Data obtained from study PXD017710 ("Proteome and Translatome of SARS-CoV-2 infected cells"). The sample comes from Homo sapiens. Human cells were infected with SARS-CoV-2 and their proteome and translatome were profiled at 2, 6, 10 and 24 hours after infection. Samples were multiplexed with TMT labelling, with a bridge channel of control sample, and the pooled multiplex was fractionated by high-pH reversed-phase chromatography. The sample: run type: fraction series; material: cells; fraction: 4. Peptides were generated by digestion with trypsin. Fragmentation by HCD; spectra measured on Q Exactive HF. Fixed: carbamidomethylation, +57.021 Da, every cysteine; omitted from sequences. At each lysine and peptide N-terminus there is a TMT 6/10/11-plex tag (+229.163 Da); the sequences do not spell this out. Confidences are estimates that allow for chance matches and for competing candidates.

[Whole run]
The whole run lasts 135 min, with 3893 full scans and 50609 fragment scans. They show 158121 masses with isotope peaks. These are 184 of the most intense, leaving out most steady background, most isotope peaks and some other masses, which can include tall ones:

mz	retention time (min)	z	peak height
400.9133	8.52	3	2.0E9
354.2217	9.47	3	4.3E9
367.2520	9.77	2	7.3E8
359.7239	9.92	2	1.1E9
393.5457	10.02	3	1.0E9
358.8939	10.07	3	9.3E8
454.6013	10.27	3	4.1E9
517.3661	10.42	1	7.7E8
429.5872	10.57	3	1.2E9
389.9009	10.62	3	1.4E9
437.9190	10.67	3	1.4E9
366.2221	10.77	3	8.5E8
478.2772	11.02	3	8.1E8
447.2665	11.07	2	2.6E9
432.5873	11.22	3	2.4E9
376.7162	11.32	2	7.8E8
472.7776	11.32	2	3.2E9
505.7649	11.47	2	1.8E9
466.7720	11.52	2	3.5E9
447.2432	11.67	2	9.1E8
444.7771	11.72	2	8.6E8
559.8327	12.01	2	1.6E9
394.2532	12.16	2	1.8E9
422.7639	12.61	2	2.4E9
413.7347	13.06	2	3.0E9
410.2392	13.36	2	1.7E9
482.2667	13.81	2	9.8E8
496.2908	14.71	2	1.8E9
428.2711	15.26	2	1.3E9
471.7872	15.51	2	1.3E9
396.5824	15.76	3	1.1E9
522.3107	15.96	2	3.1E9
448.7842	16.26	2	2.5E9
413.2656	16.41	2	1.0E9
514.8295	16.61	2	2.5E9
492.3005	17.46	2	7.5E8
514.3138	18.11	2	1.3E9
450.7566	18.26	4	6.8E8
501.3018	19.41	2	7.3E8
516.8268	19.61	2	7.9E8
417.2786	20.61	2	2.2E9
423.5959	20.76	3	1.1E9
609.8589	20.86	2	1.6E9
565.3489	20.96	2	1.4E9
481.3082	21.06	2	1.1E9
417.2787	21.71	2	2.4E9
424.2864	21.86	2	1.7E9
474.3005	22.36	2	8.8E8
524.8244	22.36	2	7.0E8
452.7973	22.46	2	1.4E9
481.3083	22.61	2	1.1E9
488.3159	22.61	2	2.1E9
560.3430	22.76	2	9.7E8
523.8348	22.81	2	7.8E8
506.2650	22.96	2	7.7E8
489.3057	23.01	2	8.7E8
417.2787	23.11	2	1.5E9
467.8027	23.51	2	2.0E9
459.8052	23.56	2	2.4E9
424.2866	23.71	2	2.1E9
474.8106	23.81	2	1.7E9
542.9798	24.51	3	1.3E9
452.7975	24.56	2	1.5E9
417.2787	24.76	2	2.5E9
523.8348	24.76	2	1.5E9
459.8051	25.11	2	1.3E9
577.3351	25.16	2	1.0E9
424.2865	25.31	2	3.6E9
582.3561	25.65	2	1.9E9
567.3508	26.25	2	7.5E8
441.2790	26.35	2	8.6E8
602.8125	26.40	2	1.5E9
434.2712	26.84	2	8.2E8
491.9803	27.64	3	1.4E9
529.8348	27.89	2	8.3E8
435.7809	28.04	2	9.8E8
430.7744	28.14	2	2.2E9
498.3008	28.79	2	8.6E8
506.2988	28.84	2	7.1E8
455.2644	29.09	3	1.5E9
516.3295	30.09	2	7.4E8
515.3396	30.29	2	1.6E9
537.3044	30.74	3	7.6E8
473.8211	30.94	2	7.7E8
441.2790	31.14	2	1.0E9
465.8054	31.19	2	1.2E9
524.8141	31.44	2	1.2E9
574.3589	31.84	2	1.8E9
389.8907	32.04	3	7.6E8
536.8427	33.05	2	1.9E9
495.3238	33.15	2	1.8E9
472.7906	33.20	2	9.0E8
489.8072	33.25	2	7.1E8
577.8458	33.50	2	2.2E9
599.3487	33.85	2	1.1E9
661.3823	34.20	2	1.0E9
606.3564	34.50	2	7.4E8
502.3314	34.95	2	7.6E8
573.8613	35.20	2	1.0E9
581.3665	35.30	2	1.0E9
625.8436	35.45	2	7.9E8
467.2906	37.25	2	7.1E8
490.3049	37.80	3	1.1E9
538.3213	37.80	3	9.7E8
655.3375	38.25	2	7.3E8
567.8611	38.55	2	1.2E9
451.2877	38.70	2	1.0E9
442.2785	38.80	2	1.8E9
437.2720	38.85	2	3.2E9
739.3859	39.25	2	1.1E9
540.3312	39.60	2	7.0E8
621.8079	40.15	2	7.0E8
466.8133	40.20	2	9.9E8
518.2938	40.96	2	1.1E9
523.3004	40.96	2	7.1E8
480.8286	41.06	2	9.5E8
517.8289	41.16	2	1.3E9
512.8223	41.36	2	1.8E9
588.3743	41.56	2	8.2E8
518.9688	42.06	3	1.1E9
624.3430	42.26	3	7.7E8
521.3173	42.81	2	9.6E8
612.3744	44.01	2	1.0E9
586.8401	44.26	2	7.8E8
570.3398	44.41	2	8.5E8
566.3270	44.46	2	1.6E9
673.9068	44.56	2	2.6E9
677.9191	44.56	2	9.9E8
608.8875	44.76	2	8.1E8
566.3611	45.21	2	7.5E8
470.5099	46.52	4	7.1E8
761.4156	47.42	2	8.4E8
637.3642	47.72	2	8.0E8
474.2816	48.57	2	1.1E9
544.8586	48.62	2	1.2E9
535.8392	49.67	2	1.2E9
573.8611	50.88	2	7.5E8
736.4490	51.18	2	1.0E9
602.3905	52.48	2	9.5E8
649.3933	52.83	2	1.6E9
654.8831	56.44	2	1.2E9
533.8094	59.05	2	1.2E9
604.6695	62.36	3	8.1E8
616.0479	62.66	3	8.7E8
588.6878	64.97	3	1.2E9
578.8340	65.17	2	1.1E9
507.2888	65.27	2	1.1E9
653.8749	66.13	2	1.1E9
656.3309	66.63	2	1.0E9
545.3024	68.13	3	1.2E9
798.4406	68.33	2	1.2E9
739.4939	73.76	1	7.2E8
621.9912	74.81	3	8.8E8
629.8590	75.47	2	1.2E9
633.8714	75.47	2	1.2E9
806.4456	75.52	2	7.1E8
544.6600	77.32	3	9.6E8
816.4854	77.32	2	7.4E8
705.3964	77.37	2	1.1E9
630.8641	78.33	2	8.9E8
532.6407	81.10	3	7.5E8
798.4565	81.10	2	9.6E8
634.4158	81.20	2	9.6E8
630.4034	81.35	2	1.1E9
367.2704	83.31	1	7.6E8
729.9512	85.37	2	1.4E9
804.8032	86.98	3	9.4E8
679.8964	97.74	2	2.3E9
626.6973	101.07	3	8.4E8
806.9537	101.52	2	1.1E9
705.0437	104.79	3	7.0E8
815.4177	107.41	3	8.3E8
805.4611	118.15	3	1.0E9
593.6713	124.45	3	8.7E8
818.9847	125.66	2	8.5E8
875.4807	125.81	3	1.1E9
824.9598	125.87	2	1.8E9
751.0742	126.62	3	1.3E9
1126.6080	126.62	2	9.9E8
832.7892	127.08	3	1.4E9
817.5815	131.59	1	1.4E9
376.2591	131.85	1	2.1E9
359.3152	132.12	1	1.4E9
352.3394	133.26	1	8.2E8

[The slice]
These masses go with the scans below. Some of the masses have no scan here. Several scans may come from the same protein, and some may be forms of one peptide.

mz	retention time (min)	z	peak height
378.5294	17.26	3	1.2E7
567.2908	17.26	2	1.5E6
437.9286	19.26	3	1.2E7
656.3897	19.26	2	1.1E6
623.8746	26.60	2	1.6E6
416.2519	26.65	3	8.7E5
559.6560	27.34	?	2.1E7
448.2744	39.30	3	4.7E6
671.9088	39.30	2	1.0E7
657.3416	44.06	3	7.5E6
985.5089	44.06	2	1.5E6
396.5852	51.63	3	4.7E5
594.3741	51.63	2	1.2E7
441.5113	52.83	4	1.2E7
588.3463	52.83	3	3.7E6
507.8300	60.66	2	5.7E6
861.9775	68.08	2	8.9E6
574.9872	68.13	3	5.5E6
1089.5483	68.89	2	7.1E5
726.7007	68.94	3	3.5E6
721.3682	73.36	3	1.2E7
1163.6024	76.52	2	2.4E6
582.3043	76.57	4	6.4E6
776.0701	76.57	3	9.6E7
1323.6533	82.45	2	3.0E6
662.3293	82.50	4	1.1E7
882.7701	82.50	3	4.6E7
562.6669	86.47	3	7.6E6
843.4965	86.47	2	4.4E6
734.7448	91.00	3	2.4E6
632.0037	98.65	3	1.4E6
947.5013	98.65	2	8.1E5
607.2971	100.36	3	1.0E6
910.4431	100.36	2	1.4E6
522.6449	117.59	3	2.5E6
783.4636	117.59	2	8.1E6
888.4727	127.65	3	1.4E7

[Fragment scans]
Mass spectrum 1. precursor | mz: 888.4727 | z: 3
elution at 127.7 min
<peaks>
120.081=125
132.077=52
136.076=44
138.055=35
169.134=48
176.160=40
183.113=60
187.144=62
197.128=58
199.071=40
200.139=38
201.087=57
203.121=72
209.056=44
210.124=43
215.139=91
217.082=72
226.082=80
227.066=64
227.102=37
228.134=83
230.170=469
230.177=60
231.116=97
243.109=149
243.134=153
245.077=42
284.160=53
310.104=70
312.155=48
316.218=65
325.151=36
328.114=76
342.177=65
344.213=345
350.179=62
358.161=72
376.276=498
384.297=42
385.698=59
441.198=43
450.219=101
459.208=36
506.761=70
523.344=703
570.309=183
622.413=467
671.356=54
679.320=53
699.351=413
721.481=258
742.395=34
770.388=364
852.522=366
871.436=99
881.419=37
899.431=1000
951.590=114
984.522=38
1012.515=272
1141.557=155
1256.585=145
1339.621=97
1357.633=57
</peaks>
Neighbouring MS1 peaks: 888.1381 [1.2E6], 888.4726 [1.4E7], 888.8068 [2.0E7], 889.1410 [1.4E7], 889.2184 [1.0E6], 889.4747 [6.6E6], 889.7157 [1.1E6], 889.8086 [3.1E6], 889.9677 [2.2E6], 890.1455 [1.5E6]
Proposed peptide: NPEEAELEDTLNQVMVVFK (99%)
Peak labels:
ion	m/z
F immonium	120.081
TL-CO internal	187.144
TL-H2O internal	197.128
DT-H2O internal	199.071
LN-CO internal	200.139
EA internal	201.087
VM-CO internal	203.121
TL internal	215.139
DT internal	217.082
ED-H2O internal	227.066
PE internal	227.102
LN internal	228.134
whole tag	230.170
VM internal	231.116
NQ internal	243.109
EL internal	243.134
ED internal	245.077
a1	316.218
NQV internal	342.177
b1	344.213
LED internal	358.161
y1	376.276
LEDT internal	459.208
y2	523.344
b3	570.309
y3	622.413
a4	671.356
b4	699.351
y4	721.481
a5	742.395
b5	770.388
y5	852.522
a6	871.436
b6-H2O	881.419
b6	899.431
y6	951.590
a7	984.522
b7	1012.515
b8	1141.557
b9	1256.585
b10-H2O	1339.621
b10	1357.633

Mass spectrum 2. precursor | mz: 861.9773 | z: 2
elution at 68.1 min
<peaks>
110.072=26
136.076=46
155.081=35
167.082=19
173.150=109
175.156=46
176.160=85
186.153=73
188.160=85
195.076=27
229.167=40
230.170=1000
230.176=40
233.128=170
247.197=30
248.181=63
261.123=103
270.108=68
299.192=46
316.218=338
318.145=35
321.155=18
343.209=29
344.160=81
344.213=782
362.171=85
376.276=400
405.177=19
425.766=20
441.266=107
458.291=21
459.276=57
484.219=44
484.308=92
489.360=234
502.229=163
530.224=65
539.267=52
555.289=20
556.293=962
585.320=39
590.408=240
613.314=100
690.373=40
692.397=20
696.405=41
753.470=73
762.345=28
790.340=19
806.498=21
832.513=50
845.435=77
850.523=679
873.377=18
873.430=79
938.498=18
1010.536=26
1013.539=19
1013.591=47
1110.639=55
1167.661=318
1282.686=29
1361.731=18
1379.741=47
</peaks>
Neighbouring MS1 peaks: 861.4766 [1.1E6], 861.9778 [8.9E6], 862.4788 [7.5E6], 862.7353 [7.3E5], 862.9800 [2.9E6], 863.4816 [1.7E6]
Proposed peptide: NPN(+0.98)GPYPYTLK (99%)
Peak labels:
ion	m/z
Y immonium	136.076
GP internal	155.081
whole tag	230.170
PY-CO internal	233.128
PY internal	261.123
PN(+0.98)G internal	270.108
a1	316.218
GPY internal	318.145
PYT-H2O internal	344.160
b1	344.213
PYT internal	362.171
y1	376.276
y5^2	425.766
b2	441.266
y2	489.360
PN(+0.98)GPY internal	530.224
b3-NH3	539.267
b3	556.293
a4	585.320
y3	590.408
b4	613.314
y10^2	690.373
y4	753.470
y5-H2O	832.513
a6	845.435
y5	850.523
b6	873.430
y6	1013.591
y7	1110.639
y8	1167.661
y9	1282.686
y10-H2O	1361.731
y10	1379.741

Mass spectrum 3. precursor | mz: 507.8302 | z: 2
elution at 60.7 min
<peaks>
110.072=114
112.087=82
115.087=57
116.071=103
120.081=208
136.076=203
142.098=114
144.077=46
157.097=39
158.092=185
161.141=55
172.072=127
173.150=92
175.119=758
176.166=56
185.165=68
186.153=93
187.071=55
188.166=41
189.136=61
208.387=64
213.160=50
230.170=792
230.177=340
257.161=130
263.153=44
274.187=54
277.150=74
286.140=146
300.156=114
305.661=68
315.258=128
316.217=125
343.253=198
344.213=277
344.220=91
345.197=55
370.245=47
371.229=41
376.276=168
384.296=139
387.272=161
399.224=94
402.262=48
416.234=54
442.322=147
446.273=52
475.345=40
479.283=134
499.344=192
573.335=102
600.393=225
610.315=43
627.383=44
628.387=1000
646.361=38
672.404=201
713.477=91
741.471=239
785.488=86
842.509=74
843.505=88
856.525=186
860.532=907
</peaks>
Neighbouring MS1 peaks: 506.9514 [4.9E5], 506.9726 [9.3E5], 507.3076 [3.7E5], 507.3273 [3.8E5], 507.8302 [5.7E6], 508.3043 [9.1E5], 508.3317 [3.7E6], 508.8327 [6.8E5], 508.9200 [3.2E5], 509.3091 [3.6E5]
Proposed peptide: IVGEIVR (85%); LVGEIVR (10%)
Peak labels, assuming the first:
ion	m/z
R-NH3 immonium	112.087
y1-NH3	158.092
y1	175.119
whole tag	230.170
y2-NH3	257.161
y2	274.187
VGE internal	286.140
GEI internal	300.156
a1	315.258
b1	343.253
y3-NH3	370.245
y3	387.272
VGEI internal	399.224
b2	442.322
b3	499.344
y5	573.335
a4	600.393
b4	628.387
y6	672.404
a5	713.477
b5	741.471

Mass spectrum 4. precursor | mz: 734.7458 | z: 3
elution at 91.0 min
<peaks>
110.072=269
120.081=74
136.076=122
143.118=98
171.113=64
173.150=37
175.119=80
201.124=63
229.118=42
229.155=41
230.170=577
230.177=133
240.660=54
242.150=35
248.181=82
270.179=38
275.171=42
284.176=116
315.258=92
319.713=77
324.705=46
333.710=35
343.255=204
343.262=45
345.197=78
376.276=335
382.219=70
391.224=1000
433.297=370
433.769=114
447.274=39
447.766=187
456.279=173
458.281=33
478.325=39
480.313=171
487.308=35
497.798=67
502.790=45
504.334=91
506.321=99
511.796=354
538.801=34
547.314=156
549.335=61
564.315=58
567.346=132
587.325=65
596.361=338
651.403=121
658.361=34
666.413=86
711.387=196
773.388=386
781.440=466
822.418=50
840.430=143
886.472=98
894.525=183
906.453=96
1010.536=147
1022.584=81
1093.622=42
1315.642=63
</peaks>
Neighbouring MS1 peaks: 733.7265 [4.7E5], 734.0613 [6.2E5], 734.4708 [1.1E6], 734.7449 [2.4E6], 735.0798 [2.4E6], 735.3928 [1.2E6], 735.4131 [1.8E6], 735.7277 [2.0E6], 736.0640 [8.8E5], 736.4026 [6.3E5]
Proposed peptide: IHSVDLQAVGLEDYGK (99%)
Peak labels:
ion	m/z
H immonium	110.072
Y immonium	136.076
AV-CO internal	143.118
AV internal	171.113
DL-CO internal	201.124
DL internal	229.118
whole tag	230.170
b2^2	240.660
LQ internal	242.150
VGL internal	270.179
b3-H2O^2	275.171
b3^2	284.176
a1	315.258
b4-H2O^2	324.705
b4^2	333.710
b1	343.255
y1	376.276
b5-H2O^2	382.219
b5^2	391.224
y2	433.297
b6^2	447.766
b2	480.313
b7-H2O^2	502.790
b7^2	511.796
b8-NH3^2	538.801
b8^2	547.314
b3-H2O	549.335
b3	567.346
y3	596.361
b4	666.413
y4	711.387
b5	781.440
y5-H2O	822.418
y5	840.430
b6	894.525
y7	1010.536
b7	1022.584
b8	1093.622

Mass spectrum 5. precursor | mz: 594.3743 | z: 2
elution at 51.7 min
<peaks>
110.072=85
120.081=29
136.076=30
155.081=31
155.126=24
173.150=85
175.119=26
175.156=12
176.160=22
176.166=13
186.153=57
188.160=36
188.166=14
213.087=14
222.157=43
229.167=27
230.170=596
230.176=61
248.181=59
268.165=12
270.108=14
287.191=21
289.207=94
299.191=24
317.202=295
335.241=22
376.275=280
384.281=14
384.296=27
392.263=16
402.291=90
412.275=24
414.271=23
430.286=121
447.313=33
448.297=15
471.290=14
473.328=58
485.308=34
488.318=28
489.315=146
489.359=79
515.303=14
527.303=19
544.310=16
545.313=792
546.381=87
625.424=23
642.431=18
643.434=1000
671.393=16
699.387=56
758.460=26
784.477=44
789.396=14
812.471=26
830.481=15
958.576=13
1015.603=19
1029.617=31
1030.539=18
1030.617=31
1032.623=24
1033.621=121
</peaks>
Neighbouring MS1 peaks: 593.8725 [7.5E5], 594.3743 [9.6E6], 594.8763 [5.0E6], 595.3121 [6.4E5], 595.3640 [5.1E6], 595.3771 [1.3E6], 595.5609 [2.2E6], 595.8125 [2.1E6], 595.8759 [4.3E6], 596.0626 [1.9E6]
Proposed peptide: SIDPGLK (95%)
Peak labels:
ion	m/z
PG internal	155.081
DP internal	213.087
whole tag	230.170
PGL internal	268.165
DPG internal	270.108
a1	289.207
b1	317.202
y1	376.275
a2	402.291
b2-H2O	412.275
b2	430.286
y2	489.359
b3-H2O	527.303
b3	545.313
y3	546.381
y4-H2O	625.424
y4	643.434
a5	671.393
b5	699.387
y5	758.460
a6	784.477
b6	812.471

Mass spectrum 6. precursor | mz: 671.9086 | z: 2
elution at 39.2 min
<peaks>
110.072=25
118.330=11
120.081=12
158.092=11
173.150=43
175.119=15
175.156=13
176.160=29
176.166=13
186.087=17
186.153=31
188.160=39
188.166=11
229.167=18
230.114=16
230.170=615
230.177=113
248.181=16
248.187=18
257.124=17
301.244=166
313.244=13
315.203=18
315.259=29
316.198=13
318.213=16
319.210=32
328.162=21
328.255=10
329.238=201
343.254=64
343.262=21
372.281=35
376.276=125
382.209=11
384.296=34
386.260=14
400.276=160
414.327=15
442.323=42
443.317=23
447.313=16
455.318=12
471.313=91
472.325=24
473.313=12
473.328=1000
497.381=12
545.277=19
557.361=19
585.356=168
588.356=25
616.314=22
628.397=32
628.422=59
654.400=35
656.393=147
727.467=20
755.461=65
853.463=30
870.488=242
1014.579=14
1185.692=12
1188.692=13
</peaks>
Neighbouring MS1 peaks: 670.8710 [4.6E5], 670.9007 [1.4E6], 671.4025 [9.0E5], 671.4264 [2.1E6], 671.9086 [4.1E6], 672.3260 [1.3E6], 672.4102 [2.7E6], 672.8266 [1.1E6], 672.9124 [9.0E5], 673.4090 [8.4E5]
Proposed peptide: VAANAVDPK (99%)
Peak labels:
ion	m/z
AN-CO internal	158.092
AN internal	186.087
whole tag	230.170
AAN internal	257.124
a1	301.244
AANA internal	328.162
b1	329.238
a2	372.281
y1	376.276
b2	400.276
a3	443.317
y2-H2O	455.318
b3	471.313
y2	473.328
a4	557.361
b4	585.356
y3	588.356
a5	628.397
b5	656.393
a6	727.467
b6	755.461
b7-NH3	853.463
b7	870.488
y8	1014.579

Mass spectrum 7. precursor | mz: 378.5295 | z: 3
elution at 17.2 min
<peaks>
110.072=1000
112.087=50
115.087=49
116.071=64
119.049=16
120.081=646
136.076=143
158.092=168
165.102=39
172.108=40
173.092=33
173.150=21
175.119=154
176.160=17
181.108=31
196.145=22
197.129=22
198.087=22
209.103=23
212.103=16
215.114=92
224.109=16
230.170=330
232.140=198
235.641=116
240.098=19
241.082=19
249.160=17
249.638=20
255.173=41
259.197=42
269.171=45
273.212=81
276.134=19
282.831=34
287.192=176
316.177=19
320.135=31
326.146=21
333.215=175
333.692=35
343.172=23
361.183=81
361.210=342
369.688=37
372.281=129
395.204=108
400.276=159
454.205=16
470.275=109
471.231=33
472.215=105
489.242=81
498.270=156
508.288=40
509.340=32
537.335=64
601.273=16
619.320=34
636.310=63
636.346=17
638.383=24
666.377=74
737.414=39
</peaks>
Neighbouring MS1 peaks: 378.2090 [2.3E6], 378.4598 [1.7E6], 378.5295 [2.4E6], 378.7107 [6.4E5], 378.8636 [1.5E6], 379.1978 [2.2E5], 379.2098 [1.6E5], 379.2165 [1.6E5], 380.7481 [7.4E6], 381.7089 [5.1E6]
Proposed peptide: MHFQEGR (99%)
Peak labels:
ion	m/z
H immonium	110.072
R-NH3 immonium	112.087
F immonium	120.081
y1-NH3	158.092
y1	175.119
y2-NH3	215.114
whole tag	230.170
y2	232.140
b2^2	249.638
FQ internal	276.134
a1	333.215
y3-H2O	343.172
y3	361.183
b1	361.210
a2	470.275
y4-H2O	471.231
y4-NH3	472.215
y4	489.242
b2	498.270
y5	636.310

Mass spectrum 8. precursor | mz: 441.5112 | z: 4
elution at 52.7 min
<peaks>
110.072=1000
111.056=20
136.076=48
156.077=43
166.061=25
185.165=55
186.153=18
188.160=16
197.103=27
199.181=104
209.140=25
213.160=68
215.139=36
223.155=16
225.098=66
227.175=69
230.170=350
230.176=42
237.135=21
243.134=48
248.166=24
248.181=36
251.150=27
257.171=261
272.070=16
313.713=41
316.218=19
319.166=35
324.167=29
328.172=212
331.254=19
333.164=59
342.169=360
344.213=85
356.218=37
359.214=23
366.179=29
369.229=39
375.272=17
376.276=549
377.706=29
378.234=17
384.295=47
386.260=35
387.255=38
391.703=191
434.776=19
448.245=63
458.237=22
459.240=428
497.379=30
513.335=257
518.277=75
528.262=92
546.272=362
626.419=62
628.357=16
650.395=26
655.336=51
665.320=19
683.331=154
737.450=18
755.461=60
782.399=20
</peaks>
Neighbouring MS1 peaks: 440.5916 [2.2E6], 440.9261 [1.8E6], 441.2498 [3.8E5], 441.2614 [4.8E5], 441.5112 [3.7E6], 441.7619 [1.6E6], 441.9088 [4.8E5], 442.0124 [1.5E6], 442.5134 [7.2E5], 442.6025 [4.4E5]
Proposed peptide: NDSHVLIELHK (99%)
Peak labels:
ion	m/z
H immonium	110.072
VL-CO internal	185.165
SH-CO internal	197.103
LI-CO internal	199.181
HV-CO internal	209.140
VL internal	213.160
IE-CO internal	215.139
LH-CO internal	223.155
SH internal	225.098
LI internal	227.175
whole tag	230.170
HV internal	237.135
IE internal	243.134
LH internal	251.150
y2^2	257.171
y3^2	313.713
a1	316.218
SHV internal	324.167
b4-H2O^2	333.164
b4^2	342.169
b1	344.213
LIE internal	356.218
y4-H2O^2	369.229
y1	376.276
y4^2	378.234
b5^2	391.703
y5^2	434.776
b6^2	448.245
b2	459.240
y2	513.335
a3	518.277
b3-H2O	528.262
b3	546.272
y3	626.419
a4	655.336
b4-H2O	665.320
b4	683.331
y4-H2O	737.450
y4	755.461
b5	782.399

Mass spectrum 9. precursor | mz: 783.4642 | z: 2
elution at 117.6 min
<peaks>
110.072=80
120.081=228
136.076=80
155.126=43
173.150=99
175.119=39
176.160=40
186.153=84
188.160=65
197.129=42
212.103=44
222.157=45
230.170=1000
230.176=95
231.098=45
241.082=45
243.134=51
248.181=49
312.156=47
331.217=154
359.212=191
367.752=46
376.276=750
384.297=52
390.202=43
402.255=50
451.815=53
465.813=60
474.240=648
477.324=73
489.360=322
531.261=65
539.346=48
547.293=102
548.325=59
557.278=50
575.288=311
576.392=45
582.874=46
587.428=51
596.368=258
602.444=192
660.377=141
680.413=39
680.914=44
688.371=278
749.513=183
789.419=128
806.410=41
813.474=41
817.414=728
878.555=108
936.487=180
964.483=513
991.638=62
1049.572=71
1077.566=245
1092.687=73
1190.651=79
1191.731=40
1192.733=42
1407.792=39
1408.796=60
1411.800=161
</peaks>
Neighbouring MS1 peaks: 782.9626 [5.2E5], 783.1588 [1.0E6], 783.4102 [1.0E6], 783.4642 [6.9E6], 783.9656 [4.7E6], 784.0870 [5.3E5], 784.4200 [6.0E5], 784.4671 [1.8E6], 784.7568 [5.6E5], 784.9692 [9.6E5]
Proposed peptide: EDTLQ(+0.98)FLIK (99%)
Peak labels:
ion	m/z
F immonium	120.081
whole tag	230.170
LQ(+0.98) internal	243.134
a1	331.217
b1	359.212
y1	376.276
LQ(+0.98)F internal	390.202
b2	474.240
y2	489.360
a3	547.293
b3-H2O	557.278
b3	575.288
y3	602.444
a4	660.377
b4	688.371
y4	749.513
a5	789.419
b5	817.414
y5	878.555
a6	936.487
b6	964.483
y6	991.638
a7	1049.572
b7	1077.566
y7	1092.687
b8	1190.651

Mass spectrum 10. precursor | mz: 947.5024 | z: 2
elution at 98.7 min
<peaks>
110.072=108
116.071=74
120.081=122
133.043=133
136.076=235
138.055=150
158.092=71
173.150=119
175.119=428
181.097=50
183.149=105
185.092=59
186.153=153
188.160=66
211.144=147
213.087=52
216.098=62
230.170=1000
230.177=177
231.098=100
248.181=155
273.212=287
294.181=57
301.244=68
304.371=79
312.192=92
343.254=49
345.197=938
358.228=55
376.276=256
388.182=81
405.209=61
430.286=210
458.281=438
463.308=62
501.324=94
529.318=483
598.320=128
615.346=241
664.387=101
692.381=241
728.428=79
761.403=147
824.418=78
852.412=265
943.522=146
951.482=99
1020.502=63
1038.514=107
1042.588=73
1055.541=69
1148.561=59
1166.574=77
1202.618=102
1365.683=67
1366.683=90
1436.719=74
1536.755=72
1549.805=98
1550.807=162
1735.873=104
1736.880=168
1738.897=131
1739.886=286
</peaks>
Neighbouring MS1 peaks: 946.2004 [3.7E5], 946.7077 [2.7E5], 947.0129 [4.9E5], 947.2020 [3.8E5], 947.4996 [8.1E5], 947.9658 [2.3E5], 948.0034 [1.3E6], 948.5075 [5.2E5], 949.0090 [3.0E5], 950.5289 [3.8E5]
Proposed peptide: DLAYCVSQLPLTER (99%)
Peak labels:
ion	m/z
C(cam) immonium	133.043
Y immonium	136.076
y1-NH3	158.092
y1	175.119
LP-CO internal	183.149
LP internal	211.144
TE-H2O internal	213.087
SQ internal	216.098
whole tag	230.170
TE internal	231.098
PLT-H2O internal	294.181
PLT internal	312.192
b1	345.197
y3-NH3	388.182
y3	405.209
a2	430.286
b2	458.281
a3	501.324
b3	529.318
y5-NH3	598.320
y5	615.346
a4	664.387
b4	692.381
y6	728.428
a5	824.418
b5	852.412
y8	943.522
b6	951.482
b7-H2O	1020.502
b7	1038.514
y9	1042.588
b8-H2O	1148.561
b8	1166.574
y10	1202.618
y11	1365.683
y11 13C	1366.683
y12	1436.719
y13	1549.805
y13 13C	1550.807

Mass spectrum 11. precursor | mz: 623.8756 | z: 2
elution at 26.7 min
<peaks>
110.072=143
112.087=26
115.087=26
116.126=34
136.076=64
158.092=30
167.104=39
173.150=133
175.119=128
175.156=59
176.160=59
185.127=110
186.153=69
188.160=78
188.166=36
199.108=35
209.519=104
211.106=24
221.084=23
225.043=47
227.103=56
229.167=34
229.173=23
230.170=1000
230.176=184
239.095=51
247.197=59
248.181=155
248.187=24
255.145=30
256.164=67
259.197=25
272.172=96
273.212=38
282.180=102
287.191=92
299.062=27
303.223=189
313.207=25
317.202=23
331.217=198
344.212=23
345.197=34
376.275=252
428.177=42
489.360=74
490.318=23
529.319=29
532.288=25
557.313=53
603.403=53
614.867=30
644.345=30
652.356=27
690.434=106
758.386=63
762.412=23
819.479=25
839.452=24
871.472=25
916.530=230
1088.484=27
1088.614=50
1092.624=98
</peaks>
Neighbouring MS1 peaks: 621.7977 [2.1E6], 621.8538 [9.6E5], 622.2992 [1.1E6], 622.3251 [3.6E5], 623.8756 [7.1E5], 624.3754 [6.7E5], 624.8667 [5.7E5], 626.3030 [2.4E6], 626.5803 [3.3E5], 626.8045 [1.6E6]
Proposed peptide: TPESNIK (99%)
Peak labels:
ion	m/z
whole tag	230.170
a1	303.223
b1	331.217
y1	376.275
PESN internal	428.177
y2	489.360
a3	529.319
b3	557.313
y3	603.403
parent-H2O^2	614.867
b4	644.345
y4	690.434
b5	758.386
y5	819.479
b6	871.472
y6	916.530

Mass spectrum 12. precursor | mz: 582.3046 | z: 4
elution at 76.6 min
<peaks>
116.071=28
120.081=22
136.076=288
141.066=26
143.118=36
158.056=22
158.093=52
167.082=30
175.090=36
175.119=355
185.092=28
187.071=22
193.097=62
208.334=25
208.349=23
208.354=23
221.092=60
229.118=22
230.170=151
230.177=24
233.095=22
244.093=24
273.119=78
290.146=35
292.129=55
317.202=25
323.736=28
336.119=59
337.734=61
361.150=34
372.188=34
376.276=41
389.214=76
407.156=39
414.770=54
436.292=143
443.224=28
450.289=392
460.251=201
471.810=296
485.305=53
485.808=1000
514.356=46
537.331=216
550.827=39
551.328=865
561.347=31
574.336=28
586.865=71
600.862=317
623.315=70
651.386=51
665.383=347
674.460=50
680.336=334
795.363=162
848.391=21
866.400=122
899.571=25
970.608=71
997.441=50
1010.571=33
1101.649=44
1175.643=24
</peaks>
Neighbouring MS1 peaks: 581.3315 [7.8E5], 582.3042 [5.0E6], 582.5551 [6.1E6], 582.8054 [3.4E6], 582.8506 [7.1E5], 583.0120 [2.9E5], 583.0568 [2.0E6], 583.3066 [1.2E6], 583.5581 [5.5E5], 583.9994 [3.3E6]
Proposed peptide: SKPGAAMVEMADGYAVDR (99%)
Peak labels:
ion	m/z
Y immonium	136.076
y1-NH3	158.093
y1	175.119
AD internal	187.071
GY-CO internal	193.097
GY internal	221.092
VE internal	229.118
whole tag	230.170
ADG internal	244.093
y2-NH3	273.119
y2	290.146
GYA internal	292.129
b1	317.202
DGY internal	336.119
b2^2	337.734
y3-NH3	372.188
y3	389.214
ADGY internal	407.156
b4^2	414.770
y4-NH3	443.224
b5^2	450.289
y4	460.251
b6^2	485.808
b7^2	551.328
b8^2	600.862
y5	623.315
b9^2	665.383
b2	674.460
y6	680.336
y7	795.363
y8-H2O	848.391
y8	866.400
b5	899.571
b6	970.608
y9	997.441
b7	1101.649

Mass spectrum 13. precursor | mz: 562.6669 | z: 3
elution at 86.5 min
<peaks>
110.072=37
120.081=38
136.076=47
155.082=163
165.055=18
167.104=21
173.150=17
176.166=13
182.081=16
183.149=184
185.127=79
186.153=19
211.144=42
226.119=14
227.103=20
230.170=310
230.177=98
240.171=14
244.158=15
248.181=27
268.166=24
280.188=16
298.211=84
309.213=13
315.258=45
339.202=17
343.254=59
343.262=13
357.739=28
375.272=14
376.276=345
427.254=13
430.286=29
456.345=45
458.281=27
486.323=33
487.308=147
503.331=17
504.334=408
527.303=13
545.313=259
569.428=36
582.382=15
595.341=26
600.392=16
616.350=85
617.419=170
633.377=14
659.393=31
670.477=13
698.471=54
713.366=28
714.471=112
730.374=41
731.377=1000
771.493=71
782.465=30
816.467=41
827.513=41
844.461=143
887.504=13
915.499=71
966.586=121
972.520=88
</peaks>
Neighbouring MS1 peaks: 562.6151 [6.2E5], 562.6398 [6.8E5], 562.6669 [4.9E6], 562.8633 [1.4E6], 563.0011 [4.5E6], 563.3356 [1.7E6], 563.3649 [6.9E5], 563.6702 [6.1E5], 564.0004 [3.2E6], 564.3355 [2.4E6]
Proposed peptide: LSDADLAGPLQK (99%)
Peak labels:
ion	m/z
GP internal	155.082
PL-CO internal	183.149
LA internal	185.127
PL internal	211.144
AGP internal	226.119
whole tag	230.170
y2-NH3^2	244.158
GPL internal	268.166
y3^2	309.213
a1	315.258
PLQ internal	339.202
b1	343.254
y4^2	357.739
y1	376.276
b2	430.286
y2-H2O	486.323
y2-NH3	487.308
y2	504.334
b3-H2O	527.303
b3	545.313
y3-NH3	600.392
b4	616.350
y3	617.419
b5-H2O	713.366
y4	714.471
b5	731.377
y5	771.493
a6	816.467
b6	844.461
a7	887.504
b7	915.499
b8	972.520

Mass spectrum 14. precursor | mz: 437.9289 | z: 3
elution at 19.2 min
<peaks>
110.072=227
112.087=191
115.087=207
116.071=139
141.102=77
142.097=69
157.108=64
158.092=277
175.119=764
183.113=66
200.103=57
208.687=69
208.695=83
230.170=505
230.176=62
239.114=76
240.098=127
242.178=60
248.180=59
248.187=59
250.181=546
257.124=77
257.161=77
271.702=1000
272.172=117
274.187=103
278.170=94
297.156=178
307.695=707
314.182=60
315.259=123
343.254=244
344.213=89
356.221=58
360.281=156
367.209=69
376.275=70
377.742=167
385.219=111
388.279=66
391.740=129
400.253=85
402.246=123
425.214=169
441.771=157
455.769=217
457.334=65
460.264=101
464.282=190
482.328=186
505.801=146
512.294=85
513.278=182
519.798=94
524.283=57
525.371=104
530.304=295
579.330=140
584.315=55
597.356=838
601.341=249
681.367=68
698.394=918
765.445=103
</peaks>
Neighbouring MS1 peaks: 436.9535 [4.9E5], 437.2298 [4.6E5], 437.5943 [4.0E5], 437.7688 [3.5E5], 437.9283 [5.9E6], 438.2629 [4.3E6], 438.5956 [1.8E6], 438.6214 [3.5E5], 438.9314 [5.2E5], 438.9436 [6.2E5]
Proposed peptide: LRDPAQQVR (99%)
Peak labels:
ion	m/z
R-NH3 immonium	112.087
y1-H2O	157.108
y1-NH3	158.092
y1	175.119
AQ internal	200.103
whole tag	230.170
b2^2	250.181
QQ internal	257.124
y2-NH3	257.161
y2	274.187
PAQ internal	297.156
b3^2	307.695
a1	315.259
b1	343.254
b4^2	356.221
y3-NH3	385.219
b5^2	391.740
y3	402.246
PAQQ internal	425.214
b6^2	455.769
b2-NH3	482.328
y4-H2O	512.294
y4-NH3	513.278
b7^2	519.798
PAQQV internal	524.283
y4	530.304
y5-NH3	584.315
b3-NH3	597.356
y5	601.341
y6-NH3	681.367
y6	698.394
b5-NH3	765.445

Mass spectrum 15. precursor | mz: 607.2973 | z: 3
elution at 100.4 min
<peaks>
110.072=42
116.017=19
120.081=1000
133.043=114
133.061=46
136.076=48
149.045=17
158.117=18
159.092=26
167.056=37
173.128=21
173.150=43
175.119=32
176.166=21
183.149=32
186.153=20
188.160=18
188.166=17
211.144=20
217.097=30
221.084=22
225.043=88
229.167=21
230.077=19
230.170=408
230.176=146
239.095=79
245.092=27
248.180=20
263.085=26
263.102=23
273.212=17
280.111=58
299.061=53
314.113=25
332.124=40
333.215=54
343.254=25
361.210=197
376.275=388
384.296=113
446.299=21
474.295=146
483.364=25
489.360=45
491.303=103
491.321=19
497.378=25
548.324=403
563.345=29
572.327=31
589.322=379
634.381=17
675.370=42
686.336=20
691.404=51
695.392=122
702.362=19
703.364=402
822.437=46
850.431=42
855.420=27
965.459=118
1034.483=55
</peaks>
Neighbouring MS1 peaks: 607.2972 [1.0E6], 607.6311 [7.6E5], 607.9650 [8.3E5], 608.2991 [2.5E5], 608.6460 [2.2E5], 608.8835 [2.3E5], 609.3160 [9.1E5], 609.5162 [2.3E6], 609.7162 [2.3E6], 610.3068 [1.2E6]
Proposed peptide: MLDNFDCFGDK (99%)
Peak labels:
ion	m/z
F immonium	120.081
C(cam) immonium	133.043
DN internal	230.077
whole tag	230.170
FD internal	263.102
a1	333.215
b1	361.210
y1	376.275
a2	446.299
b2	474.295
y2	491.303
y3	548.324
b3	589.322
a4	675.370
b4-NH3	686.336
y4	695.392
b4	703.364
a5	822.437
b5	850.431
y5	855.420
b6	965.459

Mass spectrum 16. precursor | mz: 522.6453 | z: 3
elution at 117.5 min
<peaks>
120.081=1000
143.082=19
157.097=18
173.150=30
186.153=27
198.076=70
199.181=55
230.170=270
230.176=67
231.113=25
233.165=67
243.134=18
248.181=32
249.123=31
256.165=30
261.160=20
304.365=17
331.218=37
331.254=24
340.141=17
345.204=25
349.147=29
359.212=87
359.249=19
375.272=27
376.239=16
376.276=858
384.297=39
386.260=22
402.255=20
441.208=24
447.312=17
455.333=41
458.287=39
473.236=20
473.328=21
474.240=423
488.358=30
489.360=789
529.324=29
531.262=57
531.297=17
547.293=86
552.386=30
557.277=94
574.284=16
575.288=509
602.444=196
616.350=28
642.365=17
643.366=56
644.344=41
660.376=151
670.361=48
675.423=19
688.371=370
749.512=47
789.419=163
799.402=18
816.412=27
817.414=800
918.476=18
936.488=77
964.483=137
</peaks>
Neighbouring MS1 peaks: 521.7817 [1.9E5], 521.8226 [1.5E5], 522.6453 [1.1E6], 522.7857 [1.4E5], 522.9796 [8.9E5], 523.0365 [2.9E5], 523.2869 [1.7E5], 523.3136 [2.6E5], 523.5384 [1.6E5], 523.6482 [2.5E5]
Same neutral mass as scan 9, at another charge and at about the same time. The peaks in common include scan 9's b3, b4, b5, b6, y1, y2, y3 and y4.
Proposed peptide: EDTLQ(+0.98)FLIK (99%)
Peak labels:
ion	m/z
F immonium	120.081
whole tag	230.170
FL-CO internal	233.165
LQ(+0.98) internal	243.134
FL internal	261.160
a1	331.218
b1	359.212
y1-NH3	359.249
y1	376.276
b2	474.240
y2	489.360
a3	547.293
b3-H2O	557.277
b3	575.288
y3	602.444
a4	660.376
b4-H2O	670.361
b4	688.371
y4	749.512
a5	789.419
b5-H2O	799.402
b5	817.414
a6	936.488
b6	964.483

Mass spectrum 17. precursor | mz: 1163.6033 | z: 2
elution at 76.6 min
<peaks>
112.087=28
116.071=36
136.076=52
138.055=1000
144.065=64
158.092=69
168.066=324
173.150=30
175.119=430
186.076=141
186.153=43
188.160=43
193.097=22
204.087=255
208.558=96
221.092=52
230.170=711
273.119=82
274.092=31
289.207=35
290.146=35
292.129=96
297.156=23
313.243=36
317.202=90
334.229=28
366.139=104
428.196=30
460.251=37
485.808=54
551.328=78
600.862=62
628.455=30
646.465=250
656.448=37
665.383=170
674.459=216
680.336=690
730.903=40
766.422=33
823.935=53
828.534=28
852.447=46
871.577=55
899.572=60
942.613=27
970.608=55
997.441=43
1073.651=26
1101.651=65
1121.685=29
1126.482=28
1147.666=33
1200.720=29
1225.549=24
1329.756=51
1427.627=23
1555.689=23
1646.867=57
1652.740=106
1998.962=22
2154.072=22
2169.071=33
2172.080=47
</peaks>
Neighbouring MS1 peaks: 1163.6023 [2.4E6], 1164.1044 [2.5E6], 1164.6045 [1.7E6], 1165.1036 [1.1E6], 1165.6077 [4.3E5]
Same neutral mass as scan 12, in a different charge state and at about the same time. Recurring here: scan 12's b6, b7, b9^2, y1, y2, y4, y6 and y9.
Proposed peptide: SKPGAAMVEMADGYAVDR (99%)
Peak labels:
ion	m/z
R-NH3 immonium	112.087
Y immonium	136.076
y1-NH3	158.092
y1	175.119
GY-CO internal	193.097
GY internal	221.092
whole tag	230.170
y2-NH3	273.119
a1	289.207
y2	290.146
GYA internal	292.129
PGAA internal	297.156
b1	317.202
PGAAM internal	428.196
y4	460.251
a2	646.465
b2-H2O	656.448
b9^2	665.383
b2	674.459
y6	680.336
b10^2	730.903
b11^2	766.422
b12^2	823.935
b4	828.534
b13^2	852.447
a5	871.577
b5	899.572
a6	942.613
b6	970.608
y9	997.441
a7	1073.651
b7	1101.651
y10	1126.482
b8	1200.720
y11	1225.549
b9	1329.756
y13	1427.627
y15	1555.689
b12	1646.867
y16	1652.740

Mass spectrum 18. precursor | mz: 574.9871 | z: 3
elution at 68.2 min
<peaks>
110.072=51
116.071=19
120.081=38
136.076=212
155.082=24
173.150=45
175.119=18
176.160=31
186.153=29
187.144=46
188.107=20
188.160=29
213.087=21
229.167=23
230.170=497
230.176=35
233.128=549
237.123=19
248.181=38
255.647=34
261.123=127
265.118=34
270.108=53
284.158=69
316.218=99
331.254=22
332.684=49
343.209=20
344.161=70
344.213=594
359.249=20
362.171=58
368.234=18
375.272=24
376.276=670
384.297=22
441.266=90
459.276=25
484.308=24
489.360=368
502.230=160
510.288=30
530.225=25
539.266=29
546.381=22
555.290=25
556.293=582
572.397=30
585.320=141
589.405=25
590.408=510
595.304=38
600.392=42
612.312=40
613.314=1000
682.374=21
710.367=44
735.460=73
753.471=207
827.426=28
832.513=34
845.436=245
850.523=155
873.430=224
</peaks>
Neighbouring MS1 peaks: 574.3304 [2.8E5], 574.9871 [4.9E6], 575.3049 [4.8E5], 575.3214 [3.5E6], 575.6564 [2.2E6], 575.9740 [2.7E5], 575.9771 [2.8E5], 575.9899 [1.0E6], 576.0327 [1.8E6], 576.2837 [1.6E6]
Same neutral mass as scan 2, at another charge and at about the same time. The peaks in common include scan 2's b3, b4, b6, y1, y2, y3, y4 and y5.
Proposed peptide: NPN(+0.98)GPYPYTLK (99%)
Peak labels:
ion	m/z
Y immonium	136.076
GP internal	155.082
PN(+0.98) internal	213.087
whole tag	230.170
PY-CO internal	233.128
YT-CO internal	237.123
PY internal	261.123
YT internal	265.118
PN(+0.98)G internal	270.108
a1	316.218
PYT-H2O internal	344.161
b1	344.213
y1-NH3	359.249
PYT internal	362.171
y4-H2O^2	368.234
y1	376.276
b2	441.266
y2	489.360
PN(+0.98)GPY internal	530.225
b3-NH3	539.266
b3	556.293
y3-H2O	572.397
a4	585.320
y3	590.408
b4-H2O	595.304
b4	613.314
a5	682.374
b5	710.367
y4-H2O	735.460
y4	753.471
y5-H2O	832.513
a6	845.436
y5	850.523
b6	873.430

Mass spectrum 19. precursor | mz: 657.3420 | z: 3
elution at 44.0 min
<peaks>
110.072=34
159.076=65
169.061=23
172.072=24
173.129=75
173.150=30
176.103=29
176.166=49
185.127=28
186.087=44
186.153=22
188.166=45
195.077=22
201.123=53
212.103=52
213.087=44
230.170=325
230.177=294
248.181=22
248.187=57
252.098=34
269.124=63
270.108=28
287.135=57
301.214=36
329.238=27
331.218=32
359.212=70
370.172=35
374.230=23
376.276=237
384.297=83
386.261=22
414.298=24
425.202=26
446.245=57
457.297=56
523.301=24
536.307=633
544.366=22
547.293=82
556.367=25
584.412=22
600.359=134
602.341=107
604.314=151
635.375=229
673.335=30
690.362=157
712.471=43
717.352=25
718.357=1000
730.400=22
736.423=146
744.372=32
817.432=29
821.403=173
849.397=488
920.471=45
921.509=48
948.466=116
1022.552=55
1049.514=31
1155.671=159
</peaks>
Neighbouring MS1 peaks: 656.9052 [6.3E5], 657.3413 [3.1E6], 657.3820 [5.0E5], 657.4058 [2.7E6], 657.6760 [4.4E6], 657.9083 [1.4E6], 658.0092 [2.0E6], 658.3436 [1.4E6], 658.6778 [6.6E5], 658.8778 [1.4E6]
Proposed peptide: ESTGNMVTGQTVCK (99%)
Peak labels:
ion	m/z
TG internal	159.076
GN internal	172.072
VT-CO internal	173.129
GQ internal	186.087
VT internal	201.123
whole tag	230.170
TGQ-H2O internal	269.124
TGQ internal	287.135
a1	331.218
b1	359.212
y1	376.276
b2	446.245
y2	536.307
b3	547.293
b4	604.314
y3	635.375
a5	690.362
b5	718.357
y4	736.423
a6	821.403
b6	849.397
a7	920.471
y6	921.509
b7	948.466
y7	1022.552
b8	1049.514

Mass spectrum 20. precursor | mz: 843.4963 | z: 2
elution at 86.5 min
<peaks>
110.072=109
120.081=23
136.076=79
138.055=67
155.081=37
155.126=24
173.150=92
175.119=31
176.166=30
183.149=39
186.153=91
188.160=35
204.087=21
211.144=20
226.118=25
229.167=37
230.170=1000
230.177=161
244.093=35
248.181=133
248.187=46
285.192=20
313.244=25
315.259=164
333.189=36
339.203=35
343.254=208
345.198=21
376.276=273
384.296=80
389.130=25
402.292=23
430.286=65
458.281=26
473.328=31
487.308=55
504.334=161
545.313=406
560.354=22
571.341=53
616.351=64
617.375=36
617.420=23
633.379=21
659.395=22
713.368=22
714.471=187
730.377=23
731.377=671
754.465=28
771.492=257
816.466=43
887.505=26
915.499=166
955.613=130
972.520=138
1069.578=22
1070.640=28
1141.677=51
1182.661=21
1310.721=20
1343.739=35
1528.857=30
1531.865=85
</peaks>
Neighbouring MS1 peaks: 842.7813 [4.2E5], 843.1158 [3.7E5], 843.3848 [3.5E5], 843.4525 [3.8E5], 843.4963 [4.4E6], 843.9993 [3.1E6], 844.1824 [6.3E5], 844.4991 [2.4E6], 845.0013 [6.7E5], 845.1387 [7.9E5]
Same neutral mass as scan 13, in a different charge state and at about the same time. Shared peaks include scan 13's b5, b7, b8, y1, y2, y3, y4 and y5.
Proposed peptide: LSDADLAGPLQK (99%)
Peak labels:
ion	m/z
GP internal	155.081
PL-CO internal	183.149
PL internal	211.144
AGP internal	226.118
whole tag	230.170
a1	315.259
PLQ internal	339.203
b1	343.254
y1	376.276
SDAD internal	389.130
a2	402.292
b2	430.286
y2-NH3	487.308
y2	504.334
b3	545.313
y9^2	571.341
b4	616.351
y3	617.420
b5-H2O	713.368
y4	714.471
b5	731.377
y5-NH3	754.465
y5	771.492
a7	887.505
b7	915.499
y7	955.613
b8	972.520
b9	1069.578
y8	1070.640
y9	1141.677
b10	1182.661
b11	1310.721
y11	1343.739

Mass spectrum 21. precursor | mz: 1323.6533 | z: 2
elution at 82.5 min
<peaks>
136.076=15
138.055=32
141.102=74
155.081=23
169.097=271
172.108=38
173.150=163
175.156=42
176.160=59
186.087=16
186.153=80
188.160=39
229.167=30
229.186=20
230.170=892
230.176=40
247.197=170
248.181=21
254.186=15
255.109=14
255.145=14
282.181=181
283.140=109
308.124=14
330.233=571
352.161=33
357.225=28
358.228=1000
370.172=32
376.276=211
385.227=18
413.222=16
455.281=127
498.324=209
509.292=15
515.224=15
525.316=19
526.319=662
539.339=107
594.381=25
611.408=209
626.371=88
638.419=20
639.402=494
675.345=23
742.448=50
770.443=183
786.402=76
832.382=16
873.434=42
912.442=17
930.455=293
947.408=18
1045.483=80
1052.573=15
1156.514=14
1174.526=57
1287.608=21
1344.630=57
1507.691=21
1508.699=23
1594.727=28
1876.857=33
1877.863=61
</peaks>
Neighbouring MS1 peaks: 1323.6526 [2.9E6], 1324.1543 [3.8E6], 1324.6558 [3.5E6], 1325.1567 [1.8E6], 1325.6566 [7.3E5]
Proposed peptide: QPAIMPGQSYGLEDGSCSYK (99%)
Peak labels:
ion	m/z
Y immonium	136.076
PA-CO internal	141.102
PG internal	155.081
PA internal	169.097
GQ internal	186.087
whole tag	230.170
PAI internal	282.181
PGQ internal	283.140
SYG internal	308.124
a1	330.233
b1	358.228
PGQS internal	370.172
y1	376.276
PAIM internal	413.222
b2	455.281
a3	498.324
b3-NH3	509.292
b3	526.319
y2	539.339
a4	611.408
y3	626.371
b4	639.402
a5	742.448
b5	770.443
y4	786.402
y5	873.434
y6-H2O	912.442
y6	930.455
y7	1045.483
b8	1052.573
y8-H2O	1156.514
y8	1174.526
y9	1287.608
y10	1344.630
y11	1507.691
y11 13C	1508.699
y12	1594.727
y15	1876.857
y15 13C	1877.863

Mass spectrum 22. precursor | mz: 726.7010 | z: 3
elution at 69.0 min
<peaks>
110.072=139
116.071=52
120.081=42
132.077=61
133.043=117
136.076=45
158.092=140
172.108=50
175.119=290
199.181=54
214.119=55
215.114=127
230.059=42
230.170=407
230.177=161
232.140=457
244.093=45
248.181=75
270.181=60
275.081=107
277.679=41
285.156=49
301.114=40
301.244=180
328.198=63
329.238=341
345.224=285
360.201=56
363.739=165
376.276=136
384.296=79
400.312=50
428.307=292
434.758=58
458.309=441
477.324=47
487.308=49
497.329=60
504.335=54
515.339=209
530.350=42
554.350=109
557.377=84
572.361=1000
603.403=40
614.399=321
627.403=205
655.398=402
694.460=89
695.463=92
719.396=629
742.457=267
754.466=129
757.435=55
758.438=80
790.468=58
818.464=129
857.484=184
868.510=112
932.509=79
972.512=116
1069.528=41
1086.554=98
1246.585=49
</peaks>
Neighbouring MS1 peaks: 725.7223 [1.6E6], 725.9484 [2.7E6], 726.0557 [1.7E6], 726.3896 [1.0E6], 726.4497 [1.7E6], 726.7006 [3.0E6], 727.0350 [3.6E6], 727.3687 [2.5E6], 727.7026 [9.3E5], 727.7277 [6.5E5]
Proposed peptide: VVSGM(+15.99)VNCNDDQGVLLGR (99%)
Peak labels:
ion	m/z
C(cam) immonium	133.043
y1-NH3	158.092
y1	175.119
VN internal	214.119
y2-NH3	215.114
whole tag	230.170
y2	232.140
DQ internal	244.093
GVL internal	270.181
NC internal	275.081
QGV internal	285.156
DQG internal	301.114
a1	301.244
y3-NH3	328.198
b1	329.238
y3	345.224
a2	400.312
b2	428.307
y4	458.309
b3-H2O	497.329
b3	515.339
b4-H2O	554.350
y5	557.377
b4	572.361
y6	614.399
b5-CH4SO	655.398
b5	719.396
y7	742.457
b6-CH4SO	754.466
a6	790.468
b6	818.464
y8	857.484
b7-CH4SO	868.510
b7	932.509
y9	972.512
y10-NH3	1069.528
y10	1086.554
y11	1246.585

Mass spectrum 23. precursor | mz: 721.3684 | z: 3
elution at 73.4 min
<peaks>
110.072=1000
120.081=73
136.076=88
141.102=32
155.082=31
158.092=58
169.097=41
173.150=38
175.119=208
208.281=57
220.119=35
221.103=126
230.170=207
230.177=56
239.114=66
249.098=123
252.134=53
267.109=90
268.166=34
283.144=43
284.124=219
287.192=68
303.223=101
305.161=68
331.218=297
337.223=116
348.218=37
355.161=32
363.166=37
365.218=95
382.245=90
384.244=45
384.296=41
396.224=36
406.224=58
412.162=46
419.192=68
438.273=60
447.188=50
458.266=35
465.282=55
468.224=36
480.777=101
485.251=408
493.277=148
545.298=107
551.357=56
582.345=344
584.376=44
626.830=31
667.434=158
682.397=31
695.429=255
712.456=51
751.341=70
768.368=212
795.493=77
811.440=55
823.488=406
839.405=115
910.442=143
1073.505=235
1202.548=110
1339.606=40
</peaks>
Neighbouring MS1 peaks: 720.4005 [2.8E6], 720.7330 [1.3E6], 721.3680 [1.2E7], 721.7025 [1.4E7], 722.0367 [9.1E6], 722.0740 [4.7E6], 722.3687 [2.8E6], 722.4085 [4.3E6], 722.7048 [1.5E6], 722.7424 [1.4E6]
Proposed peptide: TPPGLQHEYAAPADYFR (99%)
Peak labels:
ion	m/z
H immonium	110.072
F immonium	120.081
Y immonium	136.076
AP-CO internal	141.102
PG internal	155.082
y1-NH3	158.092
AP internal	169.097
y1	175.119
whole tag	230.170
HE-CO internal	239.114
HE-H2O internal	249.098
PPG internal	252.134
HE internal	267.109
PGL internal	268.166
PAD internal	284.124
a1	303.223
y2-NH3	305.161
b1	331.218
APAD internal	355.161
PPGL internal	365.218
PGLQ internal	396.224
PADY internal	447.188
y3-NH3	468.224
b7^2	480.777
y3	485.251
PPGLQ internal	493.277
b8^2	545.298
b4	582.345
b9^2	626.830
a5	667.434
b5	695.429
y6-NH3	751.341
y6	768.368
a6	795.493
b6	823.488
y7	839.405
y8	910.442
y9	1073.505
y10	1202.548
y11	1339.606

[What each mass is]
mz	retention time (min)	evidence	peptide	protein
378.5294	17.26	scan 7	MHFQEGR	TRIP10
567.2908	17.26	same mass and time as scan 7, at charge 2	MHFQEGR	TRIP10
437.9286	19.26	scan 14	LRDPAQQVR	NCAPD2
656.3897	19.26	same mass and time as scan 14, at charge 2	LRDPAQQVR	NCAPD2
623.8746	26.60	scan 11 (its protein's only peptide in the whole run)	TPESNIK	ELP4 (rests on one peptide)
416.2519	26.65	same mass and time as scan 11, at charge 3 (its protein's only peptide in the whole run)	TPESNIK	ELP4 (rests on one peptide)
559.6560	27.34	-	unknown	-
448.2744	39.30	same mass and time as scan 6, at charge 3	VAANAVDPK	TRIP10
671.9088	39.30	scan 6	VAANAVDPK	TRIP10
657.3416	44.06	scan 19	ESTGNMVTGQTVCK	NCAPD2
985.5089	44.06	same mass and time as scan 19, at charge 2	ESTGNMVTGQTVCK	NCAPD2
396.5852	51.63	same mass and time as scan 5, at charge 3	SIDPGLK	NCAPD2 (or a close relative)
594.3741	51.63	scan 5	SIDPGLK	NCAPD2 (or a close relative)
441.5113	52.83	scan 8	NDSHVLIELHK	TRIP10
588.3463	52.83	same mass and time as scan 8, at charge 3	NDSHVLIELHK	TRIP10
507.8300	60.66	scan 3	IVGEIVR	NCAPD2 (or a close relative)
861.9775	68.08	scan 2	NPN(+0.98)GPYPYTLK	HNRNPL
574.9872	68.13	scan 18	NPN(+0.98)GPYPYTLK	HNRNPL
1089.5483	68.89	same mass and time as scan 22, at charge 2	VVSGM(+15.99)VNCNDDQGVLLGR	TGM2
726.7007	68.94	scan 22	VVSGM(+15.99)VNCNDDQGVLLGR	TGM2
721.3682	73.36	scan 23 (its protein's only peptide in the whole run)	TPPGLQHEYAAPADYFR	NUP58 (rests on one peptide)
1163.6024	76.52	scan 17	SKPGAAMVEMADGYAVDR	HNRNPL
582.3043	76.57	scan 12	SKPGAAMVEMADGYAVDR	HNRNPL
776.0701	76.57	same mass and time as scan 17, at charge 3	SKPGAAMVEMADGYAVDR	HNRNPL
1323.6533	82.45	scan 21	QPAIMPGQSYGLEDGSCSYK	HNRNPL
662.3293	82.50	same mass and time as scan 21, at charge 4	QPAIMPGQSYGLEDGSCSYK	HNRNPL
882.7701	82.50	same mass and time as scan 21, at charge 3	QPAIMPGQSYGLEDGSCSYK	HNRNPL
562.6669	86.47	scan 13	LSDADLAGPLQK	NCAPD2
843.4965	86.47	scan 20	LSDADLAGPLQK	NCAPD2
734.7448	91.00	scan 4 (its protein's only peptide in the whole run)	IHSVDLQAVGLEDYGK	ACAD10 (rests on one peptide)
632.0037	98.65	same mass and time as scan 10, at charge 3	DLAYCVSQLPLTER	NCAPD2
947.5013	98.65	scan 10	DLAYCVSQLPLTER	NCAPD2
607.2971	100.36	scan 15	MLDNFDCFGDK	NCAPD2
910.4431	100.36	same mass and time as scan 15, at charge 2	MLDNFDCFGDK	NCAPD2
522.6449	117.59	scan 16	EDTLQ(+0.98)FLIK	NCAPD2
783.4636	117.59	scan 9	EDTLQ(+0.98)FLIK	NCAPD2
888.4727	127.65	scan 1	NPEEAELEDTLNQVMVVFK	CUL1

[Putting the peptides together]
- Scans 2, 12, 17, 18 and 21: 3 peptides of Heterogeneous nuclear ribonucleoprotein L (HNRNPL, P14866). These scans cover residues 417-434, 456-475 and 569-579 of its 589 residues.
- Scans 3, 5, 9, 10, 13, 14, 15, 16, 19 and 20: 8 peptides of Condensin complex subunit 1 (NCAPD2, Q15021). These scans cover residues 72-87, 274-280, 441-452, 584-597, 1101-1109, 1225-1238 and 1243-1253 of its 1401 residues. 2 of the peptides could also come from a close relative.
- Scans 6, 7 and 8: 3 peptides of Cdc42-interacting protein 4 (TRIP10, Q15642). These scans cover residues 115-121 and 254-273 of its 601 residues.